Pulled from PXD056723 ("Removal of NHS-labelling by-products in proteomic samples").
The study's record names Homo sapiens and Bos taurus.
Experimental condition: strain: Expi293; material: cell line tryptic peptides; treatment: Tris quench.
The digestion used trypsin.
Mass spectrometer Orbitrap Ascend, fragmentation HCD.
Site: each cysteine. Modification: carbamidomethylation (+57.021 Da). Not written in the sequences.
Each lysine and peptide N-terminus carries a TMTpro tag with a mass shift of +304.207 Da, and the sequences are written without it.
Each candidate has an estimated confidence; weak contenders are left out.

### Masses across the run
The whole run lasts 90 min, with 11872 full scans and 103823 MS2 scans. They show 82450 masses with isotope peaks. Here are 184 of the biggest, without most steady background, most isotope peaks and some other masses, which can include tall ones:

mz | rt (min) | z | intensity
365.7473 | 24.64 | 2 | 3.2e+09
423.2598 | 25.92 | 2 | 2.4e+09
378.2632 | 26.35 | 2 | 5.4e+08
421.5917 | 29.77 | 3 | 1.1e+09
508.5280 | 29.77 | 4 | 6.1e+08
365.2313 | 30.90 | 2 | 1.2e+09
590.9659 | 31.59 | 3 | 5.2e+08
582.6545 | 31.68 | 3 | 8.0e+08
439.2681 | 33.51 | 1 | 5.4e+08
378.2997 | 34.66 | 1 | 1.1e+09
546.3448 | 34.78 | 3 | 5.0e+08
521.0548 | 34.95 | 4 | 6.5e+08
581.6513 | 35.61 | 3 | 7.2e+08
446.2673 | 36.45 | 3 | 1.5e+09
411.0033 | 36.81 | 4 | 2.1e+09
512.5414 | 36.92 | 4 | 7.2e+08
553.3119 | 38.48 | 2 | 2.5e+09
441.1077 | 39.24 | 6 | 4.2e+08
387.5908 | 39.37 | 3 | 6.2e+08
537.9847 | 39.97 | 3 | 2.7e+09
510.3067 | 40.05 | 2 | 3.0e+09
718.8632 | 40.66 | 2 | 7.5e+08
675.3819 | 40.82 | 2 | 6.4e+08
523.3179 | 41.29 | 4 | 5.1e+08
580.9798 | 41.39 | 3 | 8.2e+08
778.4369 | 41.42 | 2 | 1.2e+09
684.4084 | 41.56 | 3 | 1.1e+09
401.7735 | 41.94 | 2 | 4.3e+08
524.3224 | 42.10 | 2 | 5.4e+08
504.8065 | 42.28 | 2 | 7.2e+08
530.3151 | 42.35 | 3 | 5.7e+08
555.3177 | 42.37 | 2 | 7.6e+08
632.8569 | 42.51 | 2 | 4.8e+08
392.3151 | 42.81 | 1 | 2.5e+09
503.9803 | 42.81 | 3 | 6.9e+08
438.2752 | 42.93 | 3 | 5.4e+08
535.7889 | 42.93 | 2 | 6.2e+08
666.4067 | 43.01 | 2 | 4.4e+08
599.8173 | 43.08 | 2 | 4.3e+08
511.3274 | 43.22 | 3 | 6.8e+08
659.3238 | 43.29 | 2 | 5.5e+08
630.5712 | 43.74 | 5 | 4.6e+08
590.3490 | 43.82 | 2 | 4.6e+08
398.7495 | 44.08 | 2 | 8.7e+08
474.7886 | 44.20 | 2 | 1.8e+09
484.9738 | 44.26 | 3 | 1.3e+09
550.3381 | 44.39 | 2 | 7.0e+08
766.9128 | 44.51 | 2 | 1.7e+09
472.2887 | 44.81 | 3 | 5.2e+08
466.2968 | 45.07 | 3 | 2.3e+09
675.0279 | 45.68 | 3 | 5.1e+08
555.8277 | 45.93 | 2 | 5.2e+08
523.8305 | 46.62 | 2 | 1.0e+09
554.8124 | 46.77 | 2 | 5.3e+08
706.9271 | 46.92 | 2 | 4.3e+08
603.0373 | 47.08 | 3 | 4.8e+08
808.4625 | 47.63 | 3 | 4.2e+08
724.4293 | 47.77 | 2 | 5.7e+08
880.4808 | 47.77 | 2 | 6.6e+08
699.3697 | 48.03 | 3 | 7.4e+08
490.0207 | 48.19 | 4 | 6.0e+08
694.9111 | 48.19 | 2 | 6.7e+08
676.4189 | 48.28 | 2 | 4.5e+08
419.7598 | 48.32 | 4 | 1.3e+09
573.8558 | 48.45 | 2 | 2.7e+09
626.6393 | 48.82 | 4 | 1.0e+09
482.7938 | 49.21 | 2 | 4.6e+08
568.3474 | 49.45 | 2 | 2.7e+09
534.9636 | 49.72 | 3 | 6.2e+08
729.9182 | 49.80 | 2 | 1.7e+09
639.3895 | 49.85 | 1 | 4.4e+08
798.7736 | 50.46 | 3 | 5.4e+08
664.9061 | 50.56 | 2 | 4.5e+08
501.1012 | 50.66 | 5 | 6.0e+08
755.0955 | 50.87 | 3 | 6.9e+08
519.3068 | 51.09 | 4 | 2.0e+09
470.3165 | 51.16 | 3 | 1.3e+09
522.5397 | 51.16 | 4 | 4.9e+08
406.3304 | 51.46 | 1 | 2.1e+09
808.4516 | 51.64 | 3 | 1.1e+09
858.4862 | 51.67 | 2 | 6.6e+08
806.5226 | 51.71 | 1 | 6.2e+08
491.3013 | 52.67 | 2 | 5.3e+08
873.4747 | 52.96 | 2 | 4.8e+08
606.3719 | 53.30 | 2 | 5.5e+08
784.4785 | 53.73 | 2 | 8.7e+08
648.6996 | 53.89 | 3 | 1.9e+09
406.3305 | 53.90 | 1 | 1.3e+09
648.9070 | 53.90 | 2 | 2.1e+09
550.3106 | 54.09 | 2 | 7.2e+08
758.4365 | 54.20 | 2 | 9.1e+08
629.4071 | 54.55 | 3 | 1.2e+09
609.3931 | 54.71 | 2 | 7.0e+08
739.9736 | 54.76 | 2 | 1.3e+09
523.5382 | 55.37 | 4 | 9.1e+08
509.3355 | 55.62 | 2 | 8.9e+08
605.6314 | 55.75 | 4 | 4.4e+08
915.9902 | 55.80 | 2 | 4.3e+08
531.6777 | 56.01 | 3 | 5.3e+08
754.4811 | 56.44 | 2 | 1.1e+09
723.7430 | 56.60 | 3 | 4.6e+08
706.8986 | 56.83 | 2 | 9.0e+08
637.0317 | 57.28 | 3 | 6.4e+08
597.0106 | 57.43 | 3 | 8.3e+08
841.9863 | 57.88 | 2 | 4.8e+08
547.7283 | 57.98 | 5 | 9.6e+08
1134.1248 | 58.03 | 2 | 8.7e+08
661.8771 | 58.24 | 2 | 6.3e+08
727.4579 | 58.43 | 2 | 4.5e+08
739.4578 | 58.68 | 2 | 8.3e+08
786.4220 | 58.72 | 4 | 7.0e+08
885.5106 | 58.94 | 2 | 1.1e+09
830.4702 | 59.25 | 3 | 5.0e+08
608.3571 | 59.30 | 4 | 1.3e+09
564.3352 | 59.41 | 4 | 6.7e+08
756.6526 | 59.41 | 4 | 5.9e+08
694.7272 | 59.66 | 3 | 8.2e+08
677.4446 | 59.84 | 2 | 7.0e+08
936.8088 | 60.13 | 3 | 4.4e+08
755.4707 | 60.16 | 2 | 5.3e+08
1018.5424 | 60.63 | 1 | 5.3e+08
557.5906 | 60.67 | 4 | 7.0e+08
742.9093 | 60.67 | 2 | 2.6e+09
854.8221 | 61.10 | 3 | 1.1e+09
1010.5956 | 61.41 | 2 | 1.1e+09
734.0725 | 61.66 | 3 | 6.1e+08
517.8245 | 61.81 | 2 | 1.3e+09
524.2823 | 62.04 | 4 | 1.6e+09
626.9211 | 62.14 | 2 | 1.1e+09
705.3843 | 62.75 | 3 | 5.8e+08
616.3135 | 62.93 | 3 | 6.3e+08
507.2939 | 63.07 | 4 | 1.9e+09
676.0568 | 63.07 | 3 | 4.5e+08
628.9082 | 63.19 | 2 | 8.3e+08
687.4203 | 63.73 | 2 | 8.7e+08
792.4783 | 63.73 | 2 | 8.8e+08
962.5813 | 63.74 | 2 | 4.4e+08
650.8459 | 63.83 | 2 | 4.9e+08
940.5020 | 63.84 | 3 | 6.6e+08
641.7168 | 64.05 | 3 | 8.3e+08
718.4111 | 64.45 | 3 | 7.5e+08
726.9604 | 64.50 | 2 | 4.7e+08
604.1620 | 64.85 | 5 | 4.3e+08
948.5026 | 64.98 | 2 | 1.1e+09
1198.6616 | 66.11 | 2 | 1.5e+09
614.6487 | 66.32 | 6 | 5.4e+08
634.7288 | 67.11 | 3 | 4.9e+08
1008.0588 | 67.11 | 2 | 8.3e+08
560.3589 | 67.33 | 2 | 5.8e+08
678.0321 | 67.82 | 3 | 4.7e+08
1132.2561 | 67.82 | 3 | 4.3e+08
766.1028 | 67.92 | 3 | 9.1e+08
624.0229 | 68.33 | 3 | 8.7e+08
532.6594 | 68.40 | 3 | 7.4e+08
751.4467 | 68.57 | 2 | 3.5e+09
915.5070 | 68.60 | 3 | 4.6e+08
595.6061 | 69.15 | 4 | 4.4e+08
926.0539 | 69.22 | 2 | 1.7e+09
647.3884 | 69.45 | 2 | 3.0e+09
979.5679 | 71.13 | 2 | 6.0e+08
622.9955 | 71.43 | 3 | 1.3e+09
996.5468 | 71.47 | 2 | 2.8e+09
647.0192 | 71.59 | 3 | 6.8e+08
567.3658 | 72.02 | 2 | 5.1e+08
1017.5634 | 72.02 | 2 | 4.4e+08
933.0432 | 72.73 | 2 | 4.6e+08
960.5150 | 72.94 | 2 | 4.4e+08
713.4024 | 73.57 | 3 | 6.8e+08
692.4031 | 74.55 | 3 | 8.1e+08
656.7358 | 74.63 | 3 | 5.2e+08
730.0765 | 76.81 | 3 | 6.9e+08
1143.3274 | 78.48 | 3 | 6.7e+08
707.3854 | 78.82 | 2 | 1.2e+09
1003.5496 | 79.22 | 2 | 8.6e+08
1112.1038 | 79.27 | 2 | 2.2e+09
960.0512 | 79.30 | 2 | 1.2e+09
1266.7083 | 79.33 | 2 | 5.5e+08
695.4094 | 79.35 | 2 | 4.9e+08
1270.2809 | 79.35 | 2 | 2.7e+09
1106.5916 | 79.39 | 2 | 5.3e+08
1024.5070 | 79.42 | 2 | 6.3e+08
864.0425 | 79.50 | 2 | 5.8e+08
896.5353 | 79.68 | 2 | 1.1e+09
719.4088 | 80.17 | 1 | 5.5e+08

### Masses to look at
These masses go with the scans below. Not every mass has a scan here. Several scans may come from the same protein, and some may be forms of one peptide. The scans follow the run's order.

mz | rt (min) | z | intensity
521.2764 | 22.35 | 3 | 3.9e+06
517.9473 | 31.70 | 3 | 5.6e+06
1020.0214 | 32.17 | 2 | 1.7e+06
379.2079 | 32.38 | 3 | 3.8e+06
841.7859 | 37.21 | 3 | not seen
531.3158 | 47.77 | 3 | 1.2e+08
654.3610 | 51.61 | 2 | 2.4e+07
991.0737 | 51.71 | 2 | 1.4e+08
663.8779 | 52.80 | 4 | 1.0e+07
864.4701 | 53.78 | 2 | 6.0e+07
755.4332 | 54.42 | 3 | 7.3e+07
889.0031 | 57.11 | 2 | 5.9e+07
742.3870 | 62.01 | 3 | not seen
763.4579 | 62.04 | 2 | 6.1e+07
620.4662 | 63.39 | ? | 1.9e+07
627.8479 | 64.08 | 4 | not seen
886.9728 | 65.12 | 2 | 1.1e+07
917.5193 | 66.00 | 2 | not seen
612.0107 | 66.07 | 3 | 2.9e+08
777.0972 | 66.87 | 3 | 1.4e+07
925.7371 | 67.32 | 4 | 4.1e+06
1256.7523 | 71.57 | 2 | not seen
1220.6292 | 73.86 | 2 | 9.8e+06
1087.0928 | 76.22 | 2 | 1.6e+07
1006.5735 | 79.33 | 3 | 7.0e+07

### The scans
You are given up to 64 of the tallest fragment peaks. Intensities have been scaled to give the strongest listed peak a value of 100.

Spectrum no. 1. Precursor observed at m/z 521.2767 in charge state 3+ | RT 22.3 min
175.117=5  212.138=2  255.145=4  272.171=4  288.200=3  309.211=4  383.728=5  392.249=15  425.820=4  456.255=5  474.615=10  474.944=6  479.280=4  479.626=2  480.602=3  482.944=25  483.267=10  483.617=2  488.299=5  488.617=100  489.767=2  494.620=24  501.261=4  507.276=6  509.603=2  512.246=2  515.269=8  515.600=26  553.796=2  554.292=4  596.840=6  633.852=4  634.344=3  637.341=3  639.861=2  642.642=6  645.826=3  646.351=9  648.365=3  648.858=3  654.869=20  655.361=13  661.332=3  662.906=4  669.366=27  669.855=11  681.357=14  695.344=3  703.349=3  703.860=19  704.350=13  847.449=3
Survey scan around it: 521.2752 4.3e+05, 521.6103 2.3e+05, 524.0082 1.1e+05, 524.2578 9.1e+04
Ion assignments:
* 175.117 = y1
* 272.171 = y2
* 456.255 = y4
* 515.269 = y9^2
* 255.145 = y2-17
* 392.249 = a1
* 515.600 = parent-17^3
Candidate: DIM[+15.9949]LANQPSPR
Chance of being right: 90%

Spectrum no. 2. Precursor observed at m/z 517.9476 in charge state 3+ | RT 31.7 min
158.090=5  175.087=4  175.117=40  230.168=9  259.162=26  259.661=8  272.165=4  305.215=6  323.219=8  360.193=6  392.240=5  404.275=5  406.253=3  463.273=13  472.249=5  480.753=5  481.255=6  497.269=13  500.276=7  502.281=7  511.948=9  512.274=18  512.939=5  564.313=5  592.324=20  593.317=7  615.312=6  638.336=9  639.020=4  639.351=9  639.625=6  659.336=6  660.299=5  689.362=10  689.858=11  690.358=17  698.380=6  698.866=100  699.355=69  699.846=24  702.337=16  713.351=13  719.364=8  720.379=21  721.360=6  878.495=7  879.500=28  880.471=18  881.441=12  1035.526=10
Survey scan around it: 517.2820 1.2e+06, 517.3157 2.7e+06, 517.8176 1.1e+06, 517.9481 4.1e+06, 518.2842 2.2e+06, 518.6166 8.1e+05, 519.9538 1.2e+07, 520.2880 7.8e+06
Ion assignments:
* 175.117 = y1
* 259.162 = y4^2
* 719.364 = y6
* 360.193 = y6^2
* 480.753 = y8^2
* 392.240 = b1
* 463.273 = b2
* 592.324 = b3
* 720.379 = b4
* 1035.526 = b7
* 689.362 = b10^2
* 158.090 = y1-17
* 615.312 = y5-17
* 702.337 = y6-17
* 472.249 = y8-17^2
* 511.948 = parent-18^3
* 512.274 = parent-17^3
* 305.215 = cleaved tag
* 481.255 = y8^2 iso1
* 689.858 = b10^2 iso1
* 690.358 = b10^2 iso2
Candidate: SAEQISDSVRR
Chance of being right: 99%

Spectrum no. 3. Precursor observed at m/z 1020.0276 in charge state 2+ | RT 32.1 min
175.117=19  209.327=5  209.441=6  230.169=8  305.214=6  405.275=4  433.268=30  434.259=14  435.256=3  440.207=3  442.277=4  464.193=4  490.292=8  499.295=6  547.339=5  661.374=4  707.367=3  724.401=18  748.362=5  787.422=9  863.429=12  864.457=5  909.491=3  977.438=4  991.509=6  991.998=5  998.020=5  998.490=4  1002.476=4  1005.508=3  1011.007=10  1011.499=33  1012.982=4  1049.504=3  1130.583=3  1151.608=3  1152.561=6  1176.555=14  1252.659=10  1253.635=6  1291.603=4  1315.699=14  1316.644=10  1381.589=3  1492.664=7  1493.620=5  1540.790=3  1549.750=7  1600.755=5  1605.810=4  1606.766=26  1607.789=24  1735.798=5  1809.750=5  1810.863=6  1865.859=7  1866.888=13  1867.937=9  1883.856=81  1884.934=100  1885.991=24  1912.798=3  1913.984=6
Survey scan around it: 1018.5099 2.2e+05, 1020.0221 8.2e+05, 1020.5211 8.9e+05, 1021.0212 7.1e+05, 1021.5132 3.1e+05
Ion assignments:
* 175.117 = y1
* 442.277 = y4
* 499.295 = y5
* 724.401 = y7
* 909.491 = y9
* 1151.608 = y12
* 1252.659 = y13
* 1549.750 = y16
* 1606.766 = y17
* 433.268 = b1
* 490.292 = b2
* 787.422 = b5
* 1130.583 = b9
* 1540.790 = b13
* 707.367 = y7-17
* 405.275 = a1
* 1011.007 = parent-18^2
* 1011.499 = parent-17^2
* 305.214 = cleaved tag
Candidate: QGPAETGGQGQPQGPGLR
Chance of being right: 99%

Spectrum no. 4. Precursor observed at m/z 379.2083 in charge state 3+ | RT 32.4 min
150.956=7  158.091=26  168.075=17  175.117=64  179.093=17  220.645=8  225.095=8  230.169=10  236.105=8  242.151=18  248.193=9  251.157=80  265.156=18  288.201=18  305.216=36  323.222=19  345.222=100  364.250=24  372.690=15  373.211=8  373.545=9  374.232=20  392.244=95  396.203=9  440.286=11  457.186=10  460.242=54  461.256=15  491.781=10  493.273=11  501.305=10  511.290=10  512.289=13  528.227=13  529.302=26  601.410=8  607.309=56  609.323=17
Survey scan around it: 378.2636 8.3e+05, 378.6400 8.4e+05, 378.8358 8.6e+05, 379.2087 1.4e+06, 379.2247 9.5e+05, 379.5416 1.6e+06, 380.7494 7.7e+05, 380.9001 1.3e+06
Ion assignments:
* 175.117 = y1
* 288.201 = y2
* 345.222 = y3
* 460.242 = y4
* 607.309 = y5
* 372.690 = y6^2
* 392.244 = b1
* 529.302 = b2
* 265.156 = b2^2
* 396.203 = b4^2
* 158.091 = y1-17
* 511.290 = b2-18
* 364.250 = a1
* 501.305 = a2
Candidate: SHFDGIR
Chance of being right: 99%

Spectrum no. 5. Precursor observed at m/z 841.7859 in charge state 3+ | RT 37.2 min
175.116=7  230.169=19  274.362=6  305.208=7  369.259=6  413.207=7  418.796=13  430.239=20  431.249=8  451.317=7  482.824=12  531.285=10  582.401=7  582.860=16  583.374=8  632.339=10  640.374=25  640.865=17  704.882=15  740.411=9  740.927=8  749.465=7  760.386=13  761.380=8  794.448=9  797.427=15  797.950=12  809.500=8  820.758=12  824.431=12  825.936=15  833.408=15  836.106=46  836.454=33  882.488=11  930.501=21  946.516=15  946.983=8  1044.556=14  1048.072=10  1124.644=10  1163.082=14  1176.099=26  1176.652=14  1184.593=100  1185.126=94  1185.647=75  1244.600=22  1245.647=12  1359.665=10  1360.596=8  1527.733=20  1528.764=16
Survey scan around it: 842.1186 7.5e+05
Ion assignments:
* 175.116 = y1
* 430.239 = y4
* 531.285 = y5
* 632.339 = y6
* 760.386 = y7
* 930.501 = y9
* 1044.556 = y10
* 1244.600 = y12
* 1359.665 = y13
* 369.259 = b1^2
* 418.796 = b2^2
* 482.824 = b3^2
* 582.860 = b5^2
* 640.374 = b6^2
* 704.882 = b7^2
* 740.411 = b8^2
* 797.427 = b9^2
* 825.936 = b10^2
* 882.488 = b11^2
* 946.516 = b12^2
* 413.207 = y4-17
* 836.106 = parent-17^3
Candidate: KVQAEDEANGLQTTPASR
Chance of being right: 99%

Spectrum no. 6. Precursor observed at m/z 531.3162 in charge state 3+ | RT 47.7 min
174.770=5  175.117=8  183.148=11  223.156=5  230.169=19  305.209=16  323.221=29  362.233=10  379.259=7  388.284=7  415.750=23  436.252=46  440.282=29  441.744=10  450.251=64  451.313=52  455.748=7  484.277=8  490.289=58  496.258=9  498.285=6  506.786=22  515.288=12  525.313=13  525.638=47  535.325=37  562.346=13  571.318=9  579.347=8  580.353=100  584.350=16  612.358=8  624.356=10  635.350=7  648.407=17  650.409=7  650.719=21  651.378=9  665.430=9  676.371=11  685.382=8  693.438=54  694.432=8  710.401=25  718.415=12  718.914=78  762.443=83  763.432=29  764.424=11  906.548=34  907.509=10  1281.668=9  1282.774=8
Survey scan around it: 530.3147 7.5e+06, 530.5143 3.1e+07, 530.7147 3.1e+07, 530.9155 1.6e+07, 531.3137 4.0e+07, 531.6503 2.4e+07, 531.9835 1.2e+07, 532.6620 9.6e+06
Ion assignments:
* 451.313 = y1
* 580.353 = y2
* 693.438 = y3
* 415.750 = y4^2
* 436.252 = b1
* 535.325 = b2
* 648.407 = b3
* 762.443 = b4
* 450.251 = b5^2
* 506.786 = b6^2
* 571.318 = b7^2
* 562.346 = y2-18
* 441.744 = b5-17^2
* 498.285 = b6-17^2
* 525.313 = parent-18^3
* 525.638 = parent-17^3
* 305.209 = cleaved tag
Candidate: MVINHLEK
Chance of being right: 99%

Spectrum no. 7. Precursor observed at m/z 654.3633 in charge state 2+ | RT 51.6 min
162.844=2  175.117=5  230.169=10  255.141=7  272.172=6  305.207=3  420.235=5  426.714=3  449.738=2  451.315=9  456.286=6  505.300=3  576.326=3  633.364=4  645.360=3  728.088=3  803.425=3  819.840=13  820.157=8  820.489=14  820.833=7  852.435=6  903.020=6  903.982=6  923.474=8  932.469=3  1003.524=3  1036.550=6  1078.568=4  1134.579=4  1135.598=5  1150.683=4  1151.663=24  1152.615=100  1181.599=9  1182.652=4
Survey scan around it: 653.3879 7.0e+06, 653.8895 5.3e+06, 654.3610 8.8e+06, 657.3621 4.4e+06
Ion assignments:
* 175.117 = y1
* 272.172 = y2
* 456.286 = y4
* 803.425 = y7
* 932.469 = y8
* 505.300 = b2
* 576.326 = b3
* 852.435 = b5
* 923.474 = b6
* 1036.550 = b7
* 255.141 = y2-17
* 645.360 = parent-18^2
Candidate: AEAFEAIPR
Chance of being right: 99%

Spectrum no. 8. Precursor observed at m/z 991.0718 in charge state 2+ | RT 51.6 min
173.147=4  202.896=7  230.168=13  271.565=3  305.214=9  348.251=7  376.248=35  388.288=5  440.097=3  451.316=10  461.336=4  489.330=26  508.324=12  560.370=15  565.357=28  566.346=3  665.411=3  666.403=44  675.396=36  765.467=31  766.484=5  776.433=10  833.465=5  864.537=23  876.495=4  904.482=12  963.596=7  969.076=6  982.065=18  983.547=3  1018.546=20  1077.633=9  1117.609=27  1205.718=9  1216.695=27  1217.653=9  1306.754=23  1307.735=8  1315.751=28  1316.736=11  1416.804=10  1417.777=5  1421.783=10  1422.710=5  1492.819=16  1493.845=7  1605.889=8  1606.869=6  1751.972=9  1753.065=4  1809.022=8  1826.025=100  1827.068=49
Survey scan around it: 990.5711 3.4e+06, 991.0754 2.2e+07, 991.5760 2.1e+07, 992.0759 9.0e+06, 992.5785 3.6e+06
Ion assignments:
* 451.316 = y1
* 565.357 = y3
* 666.403 = y4
* 765.467 = y5
* 864.537 = y6
* 963.596 = y7
* 1077.633 = y8
* 1205.718 = y10
* 1306.754 = y11
* 1421.783 = y12
* 1492.819 = y13
* 1605.889 = y14
* 376.248 = b1
* 489.330 = b2
* 560.370 = b3
* 675.396 = b4
* 776.433 = b5
* 833.465 = b6
* 904.482 = b7
* 1018.546 = b8
* 1117.609 = b9
* 1216.695 = b10
* 1315.751 = b11
* 1416.804 = b12
* 566.346 = y9-17^2
* 348.251 = a1
* 461.336 = a2
* 982.065 = parent-18^2
* 305.214 = cleaved tag
Candidate: AIADTGANVVVTGGK
Chance of being right: 99%

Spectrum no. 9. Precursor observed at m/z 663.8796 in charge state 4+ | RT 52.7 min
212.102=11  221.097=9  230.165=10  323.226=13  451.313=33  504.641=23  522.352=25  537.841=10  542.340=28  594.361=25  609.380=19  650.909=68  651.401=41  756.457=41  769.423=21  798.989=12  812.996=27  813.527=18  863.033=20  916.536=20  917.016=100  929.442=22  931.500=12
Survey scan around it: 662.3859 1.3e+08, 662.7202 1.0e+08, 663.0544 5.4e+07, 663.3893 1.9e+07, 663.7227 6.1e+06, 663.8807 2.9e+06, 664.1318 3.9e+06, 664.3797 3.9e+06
Ion assignments:
* 451.313 = y1
* 522.352 = y2
* 609.380 = y3
* 769.423 = y4
* 929.442 = y5
* 594.361 = b5^2
* 650.909 = b6^2
* 756.457 = b8^2
* 504.641 = b8^3
* 812.996 = b9^2
* 542.340 = b9^3
* 212.102 = int(PN)
Candidate: KAHEILPNLVCCSAK
Chance of being right: 99%

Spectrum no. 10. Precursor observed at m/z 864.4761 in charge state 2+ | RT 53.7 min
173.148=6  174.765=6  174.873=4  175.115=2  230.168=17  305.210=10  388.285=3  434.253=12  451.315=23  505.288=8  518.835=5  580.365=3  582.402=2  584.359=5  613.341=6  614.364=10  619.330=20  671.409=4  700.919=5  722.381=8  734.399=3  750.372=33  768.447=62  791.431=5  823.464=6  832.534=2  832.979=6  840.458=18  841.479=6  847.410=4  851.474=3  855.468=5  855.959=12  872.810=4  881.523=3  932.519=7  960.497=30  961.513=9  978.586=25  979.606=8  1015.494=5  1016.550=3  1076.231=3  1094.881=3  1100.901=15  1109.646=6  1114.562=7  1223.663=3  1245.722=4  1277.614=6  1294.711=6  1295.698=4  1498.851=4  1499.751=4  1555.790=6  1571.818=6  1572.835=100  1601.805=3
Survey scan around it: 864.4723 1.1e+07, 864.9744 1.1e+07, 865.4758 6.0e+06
Ion assignments:
* 451.315 = y1
* 671.409 = y3
* 768.447 = y4
* 881.523 = y5
* 978.586 = y6
* 1223.663 = y8
* 1294.711 = y9
* 434.253 = b1
* 505.288 = b2
* 619.330 = b3
* 750.372 = b4
* 847.410 = b5
* 960.497 = b6
* 1114.562 = b8
* 855.468 = parent-18^2
* 855.959 = parent-17^2
* 305.210 = cleaved tag
Candidate: EANMPLPGYK
Chance of being right: 99%

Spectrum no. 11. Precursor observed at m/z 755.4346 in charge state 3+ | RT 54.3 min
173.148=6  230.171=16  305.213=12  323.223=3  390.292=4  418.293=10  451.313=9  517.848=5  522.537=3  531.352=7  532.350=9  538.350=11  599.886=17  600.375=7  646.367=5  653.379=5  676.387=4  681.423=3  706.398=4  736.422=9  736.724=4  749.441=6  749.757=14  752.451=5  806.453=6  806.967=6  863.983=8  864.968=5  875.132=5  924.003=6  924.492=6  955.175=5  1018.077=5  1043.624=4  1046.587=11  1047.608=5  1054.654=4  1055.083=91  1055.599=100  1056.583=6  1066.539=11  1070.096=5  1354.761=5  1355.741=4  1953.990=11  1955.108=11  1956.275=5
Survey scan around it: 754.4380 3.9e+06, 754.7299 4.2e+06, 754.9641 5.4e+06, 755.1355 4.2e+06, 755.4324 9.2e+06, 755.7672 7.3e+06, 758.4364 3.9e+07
Ion assignments:
* 451.313 = y1
* 538.350 = y2
* 653.379 = y3
* 599.886 = y5^2
* 736.422 = y8^2
* 924.003 = y11^2
* 418.293 = b1
* 532.350 = b2
* 646.367 = b3
* 1066.539 = b7
* 806.453 = b9^2
* 863.983 = b10^2
* 749.441 = parent-18^3
* 749.757 = parent-17^3
* 305.213 = cleaved tag
Candidate: INNFSADIKDSK
Chance of being right: 99%

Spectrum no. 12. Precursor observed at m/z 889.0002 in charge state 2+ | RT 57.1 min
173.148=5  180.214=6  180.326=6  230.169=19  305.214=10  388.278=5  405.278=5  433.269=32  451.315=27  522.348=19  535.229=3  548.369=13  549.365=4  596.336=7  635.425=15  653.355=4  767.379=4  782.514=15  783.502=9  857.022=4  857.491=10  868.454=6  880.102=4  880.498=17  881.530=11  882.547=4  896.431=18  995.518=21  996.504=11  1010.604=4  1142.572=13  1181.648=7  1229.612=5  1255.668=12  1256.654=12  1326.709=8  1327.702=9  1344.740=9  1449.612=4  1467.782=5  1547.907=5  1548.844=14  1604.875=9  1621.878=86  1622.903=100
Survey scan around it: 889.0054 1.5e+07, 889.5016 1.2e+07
Ion assignments:
* 451.315 = y1
* 522.348 = y2
* 635.425 = y3
* 782.514 = y4
* 1010.604 = y6
* 1344.740 = y9
* 433.269 = b1
* 596.336 = b2
* 653.355 = b3
* 896.431 = b5
* 995.518 = b6
* 1142.572 = b7
* 1255.668 = b8
* 1326.709 = b9
* 1327.702 = y9-17
* 405.278 = a1
* 880.498 = parent-17^2
* 305.214 = cleaved tag
Candidate: QYGNEVFLAK
Chance of being right: 99%

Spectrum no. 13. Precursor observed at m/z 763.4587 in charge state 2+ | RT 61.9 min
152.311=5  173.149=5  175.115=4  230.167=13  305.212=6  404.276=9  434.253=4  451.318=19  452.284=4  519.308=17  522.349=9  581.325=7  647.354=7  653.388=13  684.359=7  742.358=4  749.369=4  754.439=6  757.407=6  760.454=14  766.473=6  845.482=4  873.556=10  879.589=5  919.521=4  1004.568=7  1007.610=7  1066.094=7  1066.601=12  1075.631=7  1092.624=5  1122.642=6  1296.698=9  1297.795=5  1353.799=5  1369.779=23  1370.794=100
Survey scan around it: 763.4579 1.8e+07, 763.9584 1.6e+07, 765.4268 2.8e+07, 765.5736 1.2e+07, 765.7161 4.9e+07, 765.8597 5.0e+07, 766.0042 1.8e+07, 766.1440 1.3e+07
Ion assignments:
* 451.318 = y1
* 522.349 = y2
* 653.388 = y3
* 766.473 = y4
* 1007.610 = y6
* 1122.642 = y7
* 404.276 = b1
* 519.308 = b2
* 647.354 = b3
* 760.454 = b4
* 1004.568 = b6
* 1075.631 = b7
* 305.212 = cleaved tag
Candidate: VDQIIMAK
Chance of being right: 99%

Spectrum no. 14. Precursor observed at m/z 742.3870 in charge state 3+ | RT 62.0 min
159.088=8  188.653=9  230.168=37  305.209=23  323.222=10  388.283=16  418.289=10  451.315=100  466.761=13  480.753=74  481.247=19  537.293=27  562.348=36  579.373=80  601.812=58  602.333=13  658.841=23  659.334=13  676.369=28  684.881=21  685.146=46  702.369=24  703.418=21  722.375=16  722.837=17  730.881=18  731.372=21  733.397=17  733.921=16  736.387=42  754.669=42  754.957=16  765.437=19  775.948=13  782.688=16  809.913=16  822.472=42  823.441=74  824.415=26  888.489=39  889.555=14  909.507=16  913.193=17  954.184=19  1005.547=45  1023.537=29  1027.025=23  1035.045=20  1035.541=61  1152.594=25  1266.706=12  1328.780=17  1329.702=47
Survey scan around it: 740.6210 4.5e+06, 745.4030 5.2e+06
Ion assignments:
* 451.315 = y1
* 579.373 = y2
* 822.472 = y4
* 909.507 = y5
* 1023.537 = y6
* 1152.594 = y7
* 676.369 = b3
* 823.441 = b4
* 480.753 = b5^2
* 537.293 = b6^2
* 601.812 = b7^2
* 658.841 = b8^2
* 562.348 = y2-17
* 1005.547 = y6-18
* 659.334 = b3-17
* 736.387 = parent-18^3
* 159.088 = imm W
Candidate: WANFHLENSGWQK
Chance of being right: 99%

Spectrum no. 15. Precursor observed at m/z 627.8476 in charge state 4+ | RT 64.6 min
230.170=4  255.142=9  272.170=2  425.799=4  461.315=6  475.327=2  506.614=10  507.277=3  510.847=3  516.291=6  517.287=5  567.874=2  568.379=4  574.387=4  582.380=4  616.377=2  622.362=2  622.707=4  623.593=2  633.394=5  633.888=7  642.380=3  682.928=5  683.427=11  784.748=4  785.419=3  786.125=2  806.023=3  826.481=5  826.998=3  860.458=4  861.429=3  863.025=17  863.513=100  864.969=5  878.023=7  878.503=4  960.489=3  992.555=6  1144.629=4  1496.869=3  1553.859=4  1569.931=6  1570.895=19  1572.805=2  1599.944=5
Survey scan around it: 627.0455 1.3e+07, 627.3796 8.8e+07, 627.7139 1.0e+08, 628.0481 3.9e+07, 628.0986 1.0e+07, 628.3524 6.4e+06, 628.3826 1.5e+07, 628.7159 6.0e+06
Ion assignments: none made
Candidate: no confident match

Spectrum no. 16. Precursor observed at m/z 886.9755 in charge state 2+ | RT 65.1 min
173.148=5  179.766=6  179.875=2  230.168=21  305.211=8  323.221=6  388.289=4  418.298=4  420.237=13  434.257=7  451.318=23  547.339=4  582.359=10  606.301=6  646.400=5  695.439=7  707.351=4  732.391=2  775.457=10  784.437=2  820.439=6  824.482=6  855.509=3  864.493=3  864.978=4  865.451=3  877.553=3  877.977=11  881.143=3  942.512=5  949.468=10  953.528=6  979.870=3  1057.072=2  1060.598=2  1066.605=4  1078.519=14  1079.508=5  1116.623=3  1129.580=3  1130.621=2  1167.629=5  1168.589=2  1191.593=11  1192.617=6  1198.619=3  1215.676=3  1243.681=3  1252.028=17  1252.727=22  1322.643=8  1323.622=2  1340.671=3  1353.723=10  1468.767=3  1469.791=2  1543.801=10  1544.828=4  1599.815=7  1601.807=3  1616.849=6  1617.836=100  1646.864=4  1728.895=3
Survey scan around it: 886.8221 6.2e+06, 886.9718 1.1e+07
Ion assignments:
* 451.318 = y1
* 582.359 = y2
* 695.439 = y3
* 824.482 = y4
* 953.528 = y5
* 1066.605 = y6
* 1353.723 = y9
* 420.237 = b1
* 606.301 = b3
* 707.351 = b4
* 820.439 = b5
* 949.468 = b6
* 1078.519 = b7
* 1191.593 = b8
* 1322.643 = b9
* 877.977 = parent-18^2
* 305.211 = cleaved tag
Candidate: DGETLEELMK
Chance of being right: 99%

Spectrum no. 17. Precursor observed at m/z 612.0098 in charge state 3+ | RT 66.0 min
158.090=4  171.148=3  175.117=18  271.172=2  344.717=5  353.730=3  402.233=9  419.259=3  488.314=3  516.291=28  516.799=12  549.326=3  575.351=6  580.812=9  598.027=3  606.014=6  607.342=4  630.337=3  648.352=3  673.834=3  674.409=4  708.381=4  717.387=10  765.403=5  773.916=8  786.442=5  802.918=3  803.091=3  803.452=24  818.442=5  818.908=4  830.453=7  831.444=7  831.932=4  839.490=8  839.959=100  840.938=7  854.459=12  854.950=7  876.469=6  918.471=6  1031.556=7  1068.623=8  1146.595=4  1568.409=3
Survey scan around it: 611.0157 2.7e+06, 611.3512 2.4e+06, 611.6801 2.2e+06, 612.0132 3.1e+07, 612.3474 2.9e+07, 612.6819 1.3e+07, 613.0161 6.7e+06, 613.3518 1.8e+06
Ion assignments:
* 175.117 = y1
* 488.314 = y4
* 575.351 = y5
* 674.409 = y6
* 803.452 = y7
* 918.471 = y8
* 1031.556 = y9
* 1146.595 = y10
* 419.259 = b1
* 344.717 = b3^2
* 402.233 = b4^2
* 516.291 = b6^2
* 580.812 = b7^2
* 630.337 = b8^2
* 717.387 = b10^2
* 773.916 = b11^2
* 830.453 = b12^2
* 158.090 = y1-17
* 271.172 = y2-17
* 786.442 = b4-17
* 708.381 = b10-18^2
* 765.403 = b11-17^2
* 606.014 = parent-18^3
Candidate: NLRDIDEVSSLLR
Chance of being right: 99%

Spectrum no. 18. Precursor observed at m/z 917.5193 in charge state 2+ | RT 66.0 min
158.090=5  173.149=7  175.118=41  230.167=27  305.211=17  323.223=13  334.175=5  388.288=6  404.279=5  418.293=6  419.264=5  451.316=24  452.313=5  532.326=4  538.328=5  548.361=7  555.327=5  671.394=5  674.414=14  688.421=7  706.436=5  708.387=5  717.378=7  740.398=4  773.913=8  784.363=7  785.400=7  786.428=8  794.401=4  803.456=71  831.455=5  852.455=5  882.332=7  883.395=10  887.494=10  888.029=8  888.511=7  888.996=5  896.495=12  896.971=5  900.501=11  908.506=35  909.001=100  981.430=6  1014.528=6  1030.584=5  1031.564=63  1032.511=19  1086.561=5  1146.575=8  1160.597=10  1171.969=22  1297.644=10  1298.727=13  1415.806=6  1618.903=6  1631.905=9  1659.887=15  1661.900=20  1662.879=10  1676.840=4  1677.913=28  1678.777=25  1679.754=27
Same neutral mass as scan 17, in a different charge state and at about the same time. Recurring here: scan 17's b1, b10^2, b11^2, y1, y6 and y10.
Ion assignments:
* 175.118 = y1
* 674.414 = y6
* 1146.575 = y10
* 1415.806 = y12
* 708.387 = y12^2
* 419.264 = b1
* 532.326 = b2
* 803.456 = b4
* 1031.564 = b6
* 1160.597 = b7
* 717.378 = b10^2
* 773.913 = b11^2
* 1659.887 = b12
* 158.090 = y1-17
* 1014.528 = y9-17
* 786.428 = b4-17
* 1631.905 = a12
* 908.506 = parent-18^2
* 909.001 = parent-17^2
* 305.211 = cleaved tag
Candidate: NLRDIDEVSSLLR
Chance of being right: 98%

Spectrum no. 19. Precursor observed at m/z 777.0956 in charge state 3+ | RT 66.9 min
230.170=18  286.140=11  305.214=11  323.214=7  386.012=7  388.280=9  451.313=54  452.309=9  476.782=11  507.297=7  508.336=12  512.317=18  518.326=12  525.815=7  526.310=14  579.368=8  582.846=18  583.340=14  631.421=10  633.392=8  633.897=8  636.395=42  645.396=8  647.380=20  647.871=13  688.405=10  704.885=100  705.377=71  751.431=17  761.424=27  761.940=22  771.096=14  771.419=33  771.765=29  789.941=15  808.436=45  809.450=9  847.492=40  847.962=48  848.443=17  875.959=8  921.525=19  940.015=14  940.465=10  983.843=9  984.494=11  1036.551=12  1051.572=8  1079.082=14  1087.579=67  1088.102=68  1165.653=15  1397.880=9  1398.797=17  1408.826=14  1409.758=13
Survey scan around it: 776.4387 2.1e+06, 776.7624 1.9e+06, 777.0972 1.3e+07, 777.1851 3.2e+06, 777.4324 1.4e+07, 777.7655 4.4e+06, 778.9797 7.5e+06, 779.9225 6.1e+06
Ion assignments:
* 451.313 = y1
* 579.368 = y2
* 636.395 = y3
* 751.431 = y4
* 808.436 = y5
* 921.525 = y6
* 1036.551 = y7
* 476.782 = b5^2
* 526.310 = b6^2
* 582.846 = b7^2
* 647.380 = b8^2
* 704.885 = b9^2
* 761.424 = b10^2
* 789.941 = b11^2
* 875.959 = b13^2
* 940.015 = b14^2
* 771.096 = parent-18^3
* 771.419 = parent-17^3
* 286.140 = int(DLG)
* 305.214 = cleaved tag
Candidate: RYTLNVLEDLGDGQK
Chance of being right: 99%

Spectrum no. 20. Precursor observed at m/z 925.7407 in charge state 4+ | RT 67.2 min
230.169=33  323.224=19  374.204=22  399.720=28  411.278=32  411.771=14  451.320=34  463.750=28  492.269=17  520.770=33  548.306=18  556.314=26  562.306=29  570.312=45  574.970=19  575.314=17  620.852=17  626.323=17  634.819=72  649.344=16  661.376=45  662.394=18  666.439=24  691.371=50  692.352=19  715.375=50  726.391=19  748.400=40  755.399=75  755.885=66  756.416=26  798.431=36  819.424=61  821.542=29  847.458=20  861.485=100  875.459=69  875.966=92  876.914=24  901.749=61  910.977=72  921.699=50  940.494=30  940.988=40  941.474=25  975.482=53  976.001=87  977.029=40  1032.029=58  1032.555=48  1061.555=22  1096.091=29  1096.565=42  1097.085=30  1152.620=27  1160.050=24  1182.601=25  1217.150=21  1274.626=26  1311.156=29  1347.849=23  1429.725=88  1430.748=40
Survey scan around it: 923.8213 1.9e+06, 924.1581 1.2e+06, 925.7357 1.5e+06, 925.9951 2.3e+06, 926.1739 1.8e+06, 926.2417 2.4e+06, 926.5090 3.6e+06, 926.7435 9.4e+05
Ion assignments:
* 451.320 = y1
* 821.542 = y4
* 411.278 = y4^2
* 726.391 = y10^2
* 875.459 = y13^2
* 910.977 = y14^2
* 975.482 = y15^2
* 1032.029 = y16^2
* 1096.091 = y17^2
* 562.306 = b2
* 661.376 = b3
* 798.431 = b4
* 399.720 = b4^2
* 463.750 = b5^2
* 492.269 = b6^2
* 520.770 = b7^2
* 570.312 = b8^2
* 634.819 = b9^2
* 691.371 = b10^2
* 755.399 = b11^2
* 819.424 = b12^2
* 875.966 = b13^2
* 940.494 = b14^2
* 976.001 = b15^2
* 626.323 = b9-17^2
* 940.988 = b14^2 iso1
Candidate: EQVHQGGVELQQLEAGLQEAGEEDTRLK
Chance of being right: 90%

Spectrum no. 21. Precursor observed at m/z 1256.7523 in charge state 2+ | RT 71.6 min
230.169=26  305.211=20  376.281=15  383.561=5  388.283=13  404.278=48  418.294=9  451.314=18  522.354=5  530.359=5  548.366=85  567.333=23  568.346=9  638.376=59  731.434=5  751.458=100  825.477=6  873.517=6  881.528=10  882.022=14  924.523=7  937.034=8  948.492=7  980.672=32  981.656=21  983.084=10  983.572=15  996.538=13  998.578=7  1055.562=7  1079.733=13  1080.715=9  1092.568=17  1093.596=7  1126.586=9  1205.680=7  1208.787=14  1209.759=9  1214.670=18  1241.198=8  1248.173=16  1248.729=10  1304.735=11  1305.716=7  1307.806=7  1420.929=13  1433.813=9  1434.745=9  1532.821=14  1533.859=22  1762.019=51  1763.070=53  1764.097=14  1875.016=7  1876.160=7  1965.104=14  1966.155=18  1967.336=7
Ion assignments:
* 451.314 = y1
* 548.366 = y2
* 980.672 = y3
* 1079.733 = y4
* 1208.787 = y5
* 1420.929 = y7
* 1762.019 = y10
* 881.528 = y10^2
* 404.278 = b1
* 567.333 = b2
* 638.376 = b3
* 751.458 = b4
* 1092.568 = b7
* 1205.680 = b8
* 1304.735 = b9
* 1433.813 = b10
* 1532.821 = b11
* 1965.104 = b12
* 983.084 = b12^2
* 530.359 = y2-18
* 376.281 = a1
* 305.211 = cleaved tag
* 882.022 = y10^2 iso1
Candidate: VYALPEDLVEVKPK
Chance of being right: 99%

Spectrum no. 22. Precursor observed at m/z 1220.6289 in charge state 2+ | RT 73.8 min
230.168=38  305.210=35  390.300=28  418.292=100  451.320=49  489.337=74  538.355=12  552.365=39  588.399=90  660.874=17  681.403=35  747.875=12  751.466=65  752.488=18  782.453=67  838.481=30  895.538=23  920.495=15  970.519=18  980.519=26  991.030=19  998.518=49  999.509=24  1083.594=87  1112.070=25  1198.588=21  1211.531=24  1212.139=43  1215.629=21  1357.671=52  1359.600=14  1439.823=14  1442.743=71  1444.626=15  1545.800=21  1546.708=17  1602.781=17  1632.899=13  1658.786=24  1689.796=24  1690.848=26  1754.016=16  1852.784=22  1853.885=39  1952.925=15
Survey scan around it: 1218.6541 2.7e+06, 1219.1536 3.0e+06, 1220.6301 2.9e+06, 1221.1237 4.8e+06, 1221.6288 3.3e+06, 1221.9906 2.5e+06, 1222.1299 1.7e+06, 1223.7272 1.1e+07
Ion assignments:
* 451.320 = y1
* 552.365 = y2
* 681.403 = y3
* 782.453 = y4
* 895.538 = y5
* 1083.594 = y7
* 1442.743 = y10
* 1602.781 = y11
* 1689.796 = y12
* 418.292 = b1
* 489.337 = b2
* 588.399 = b3
* 751.466 = b4
* 838.481 = b5
* 998.518 = b6
* 1357.671 = b9
* 1658.786 = b12
* 980.519 = b6-18
* 390.300 = a1
* 1212.139 = parent-17^2
* 305.210 = cleaved tag
Candidate: IAVYSCPFDGMITETK
Chance of being right: 99%

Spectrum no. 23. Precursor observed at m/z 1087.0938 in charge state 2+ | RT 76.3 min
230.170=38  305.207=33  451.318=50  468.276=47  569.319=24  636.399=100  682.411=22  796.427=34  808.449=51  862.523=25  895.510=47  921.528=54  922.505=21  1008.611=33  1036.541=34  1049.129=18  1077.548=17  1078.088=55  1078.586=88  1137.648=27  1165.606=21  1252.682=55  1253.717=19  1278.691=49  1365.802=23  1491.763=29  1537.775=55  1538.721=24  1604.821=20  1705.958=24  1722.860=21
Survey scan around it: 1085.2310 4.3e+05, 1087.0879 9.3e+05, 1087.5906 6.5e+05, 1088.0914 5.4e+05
Relative to scan 19, the neutral mass is about 156.09 Da lighter. Shared peaks include that scan's y1, y3, y5, y6 and y7.
Ion assignments:
* 451.318 = y1
* 636.399 = y3
* 808.449 = y5
* 921.528 = y6
* 1036.541 = y7
* 1165.606 = y8
* 1278.691 = y9
* 1705.958 = y13
* 468.276 = b1
* 569.319 = b2
* 682.411 = b3
* 895.510 = b5
* 1008.611 = b6
* 1137.648 = b7
* 1252.682 = b8
* 1722.860 = b13
* 1078.088 = parent-18^2
* 1078.586 = parent-17^2
Candidate: YTLNVLEDLGDGQK
Chance of being right: 99%

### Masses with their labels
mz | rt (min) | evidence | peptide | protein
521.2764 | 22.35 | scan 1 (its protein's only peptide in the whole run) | DIM[+15.9949]LANQPSPR | SIK2 (rests on one peptide)
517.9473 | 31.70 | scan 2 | SAEQISDSVRR | SCO2
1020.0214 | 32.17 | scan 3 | QGPAETGGQGQPQGPGLR | SCO2
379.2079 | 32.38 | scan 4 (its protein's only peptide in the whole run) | SHFDGIR | STRN (rests on one peptide)
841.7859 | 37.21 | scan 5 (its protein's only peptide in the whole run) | KVQAEDEANGLQTTPASR | CLIP1 (rests on one peptide)
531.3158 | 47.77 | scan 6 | MVINHLEK | CCT8
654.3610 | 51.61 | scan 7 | AEAFEAIPR | CCT8
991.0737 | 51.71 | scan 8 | AIADTGANVVVTGGK | CCT8
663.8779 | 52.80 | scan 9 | KAHEILPNLVCCSAK | CCT8
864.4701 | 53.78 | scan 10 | EANMPLPGYK | PLS3
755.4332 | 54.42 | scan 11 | INNFSADIKDSK | PLS3
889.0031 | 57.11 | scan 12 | QYGNEVFLAK | CCT8
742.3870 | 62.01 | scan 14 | WANFHLENSGWQK | PLS3
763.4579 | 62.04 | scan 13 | VDQIIMAK | CCT8
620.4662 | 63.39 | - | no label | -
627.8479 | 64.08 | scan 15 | no label | -
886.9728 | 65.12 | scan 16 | DGETLEELMK | PLS3
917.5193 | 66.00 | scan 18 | NLRDIDEVSSLLR | CCT8
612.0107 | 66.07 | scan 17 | NLRDIDEVSSLLR | CCT8
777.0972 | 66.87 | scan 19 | RYTLNVLEDLGDGQK | PLS3
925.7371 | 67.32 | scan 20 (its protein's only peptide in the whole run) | EQVHQGGVELQQLEAGLQEAGEEDTRLK | SPC24 (rests on one peptide)
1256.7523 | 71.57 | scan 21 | VYALPEDLVEVKPK | PLS3
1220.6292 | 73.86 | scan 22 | IAVYSCPFDGMITETK | CCT8
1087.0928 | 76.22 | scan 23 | YTLNVLEDLGDGQK | PLS3
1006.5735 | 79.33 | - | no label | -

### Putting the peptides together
- Scans 2 and 3: 2 peptides of Protein SCO2 homolog, mitochondrial (SCO2, O43819). These scans cover residues 41-58 and 246-256 of its 266 residues.
- Scans 6, 7, 8, 9, 12, 13, 17, 18 and 22: 8 peptides of T-complex protein 1 subunit theta (CCT8, P50990). These scans cover residues 55-62, 138-165, 172-181, 239-254, 282-296, 442-450 and 521-528 of its 548 residues.
- Scans 10, 11, 14, 16, 19, 21 and 23: 7 peptides of Plastin-3 (PLS3, P13797). These scans cover residues 43-52, 257-266, 276-300, 504-518 and 600-613 of its 630 residues.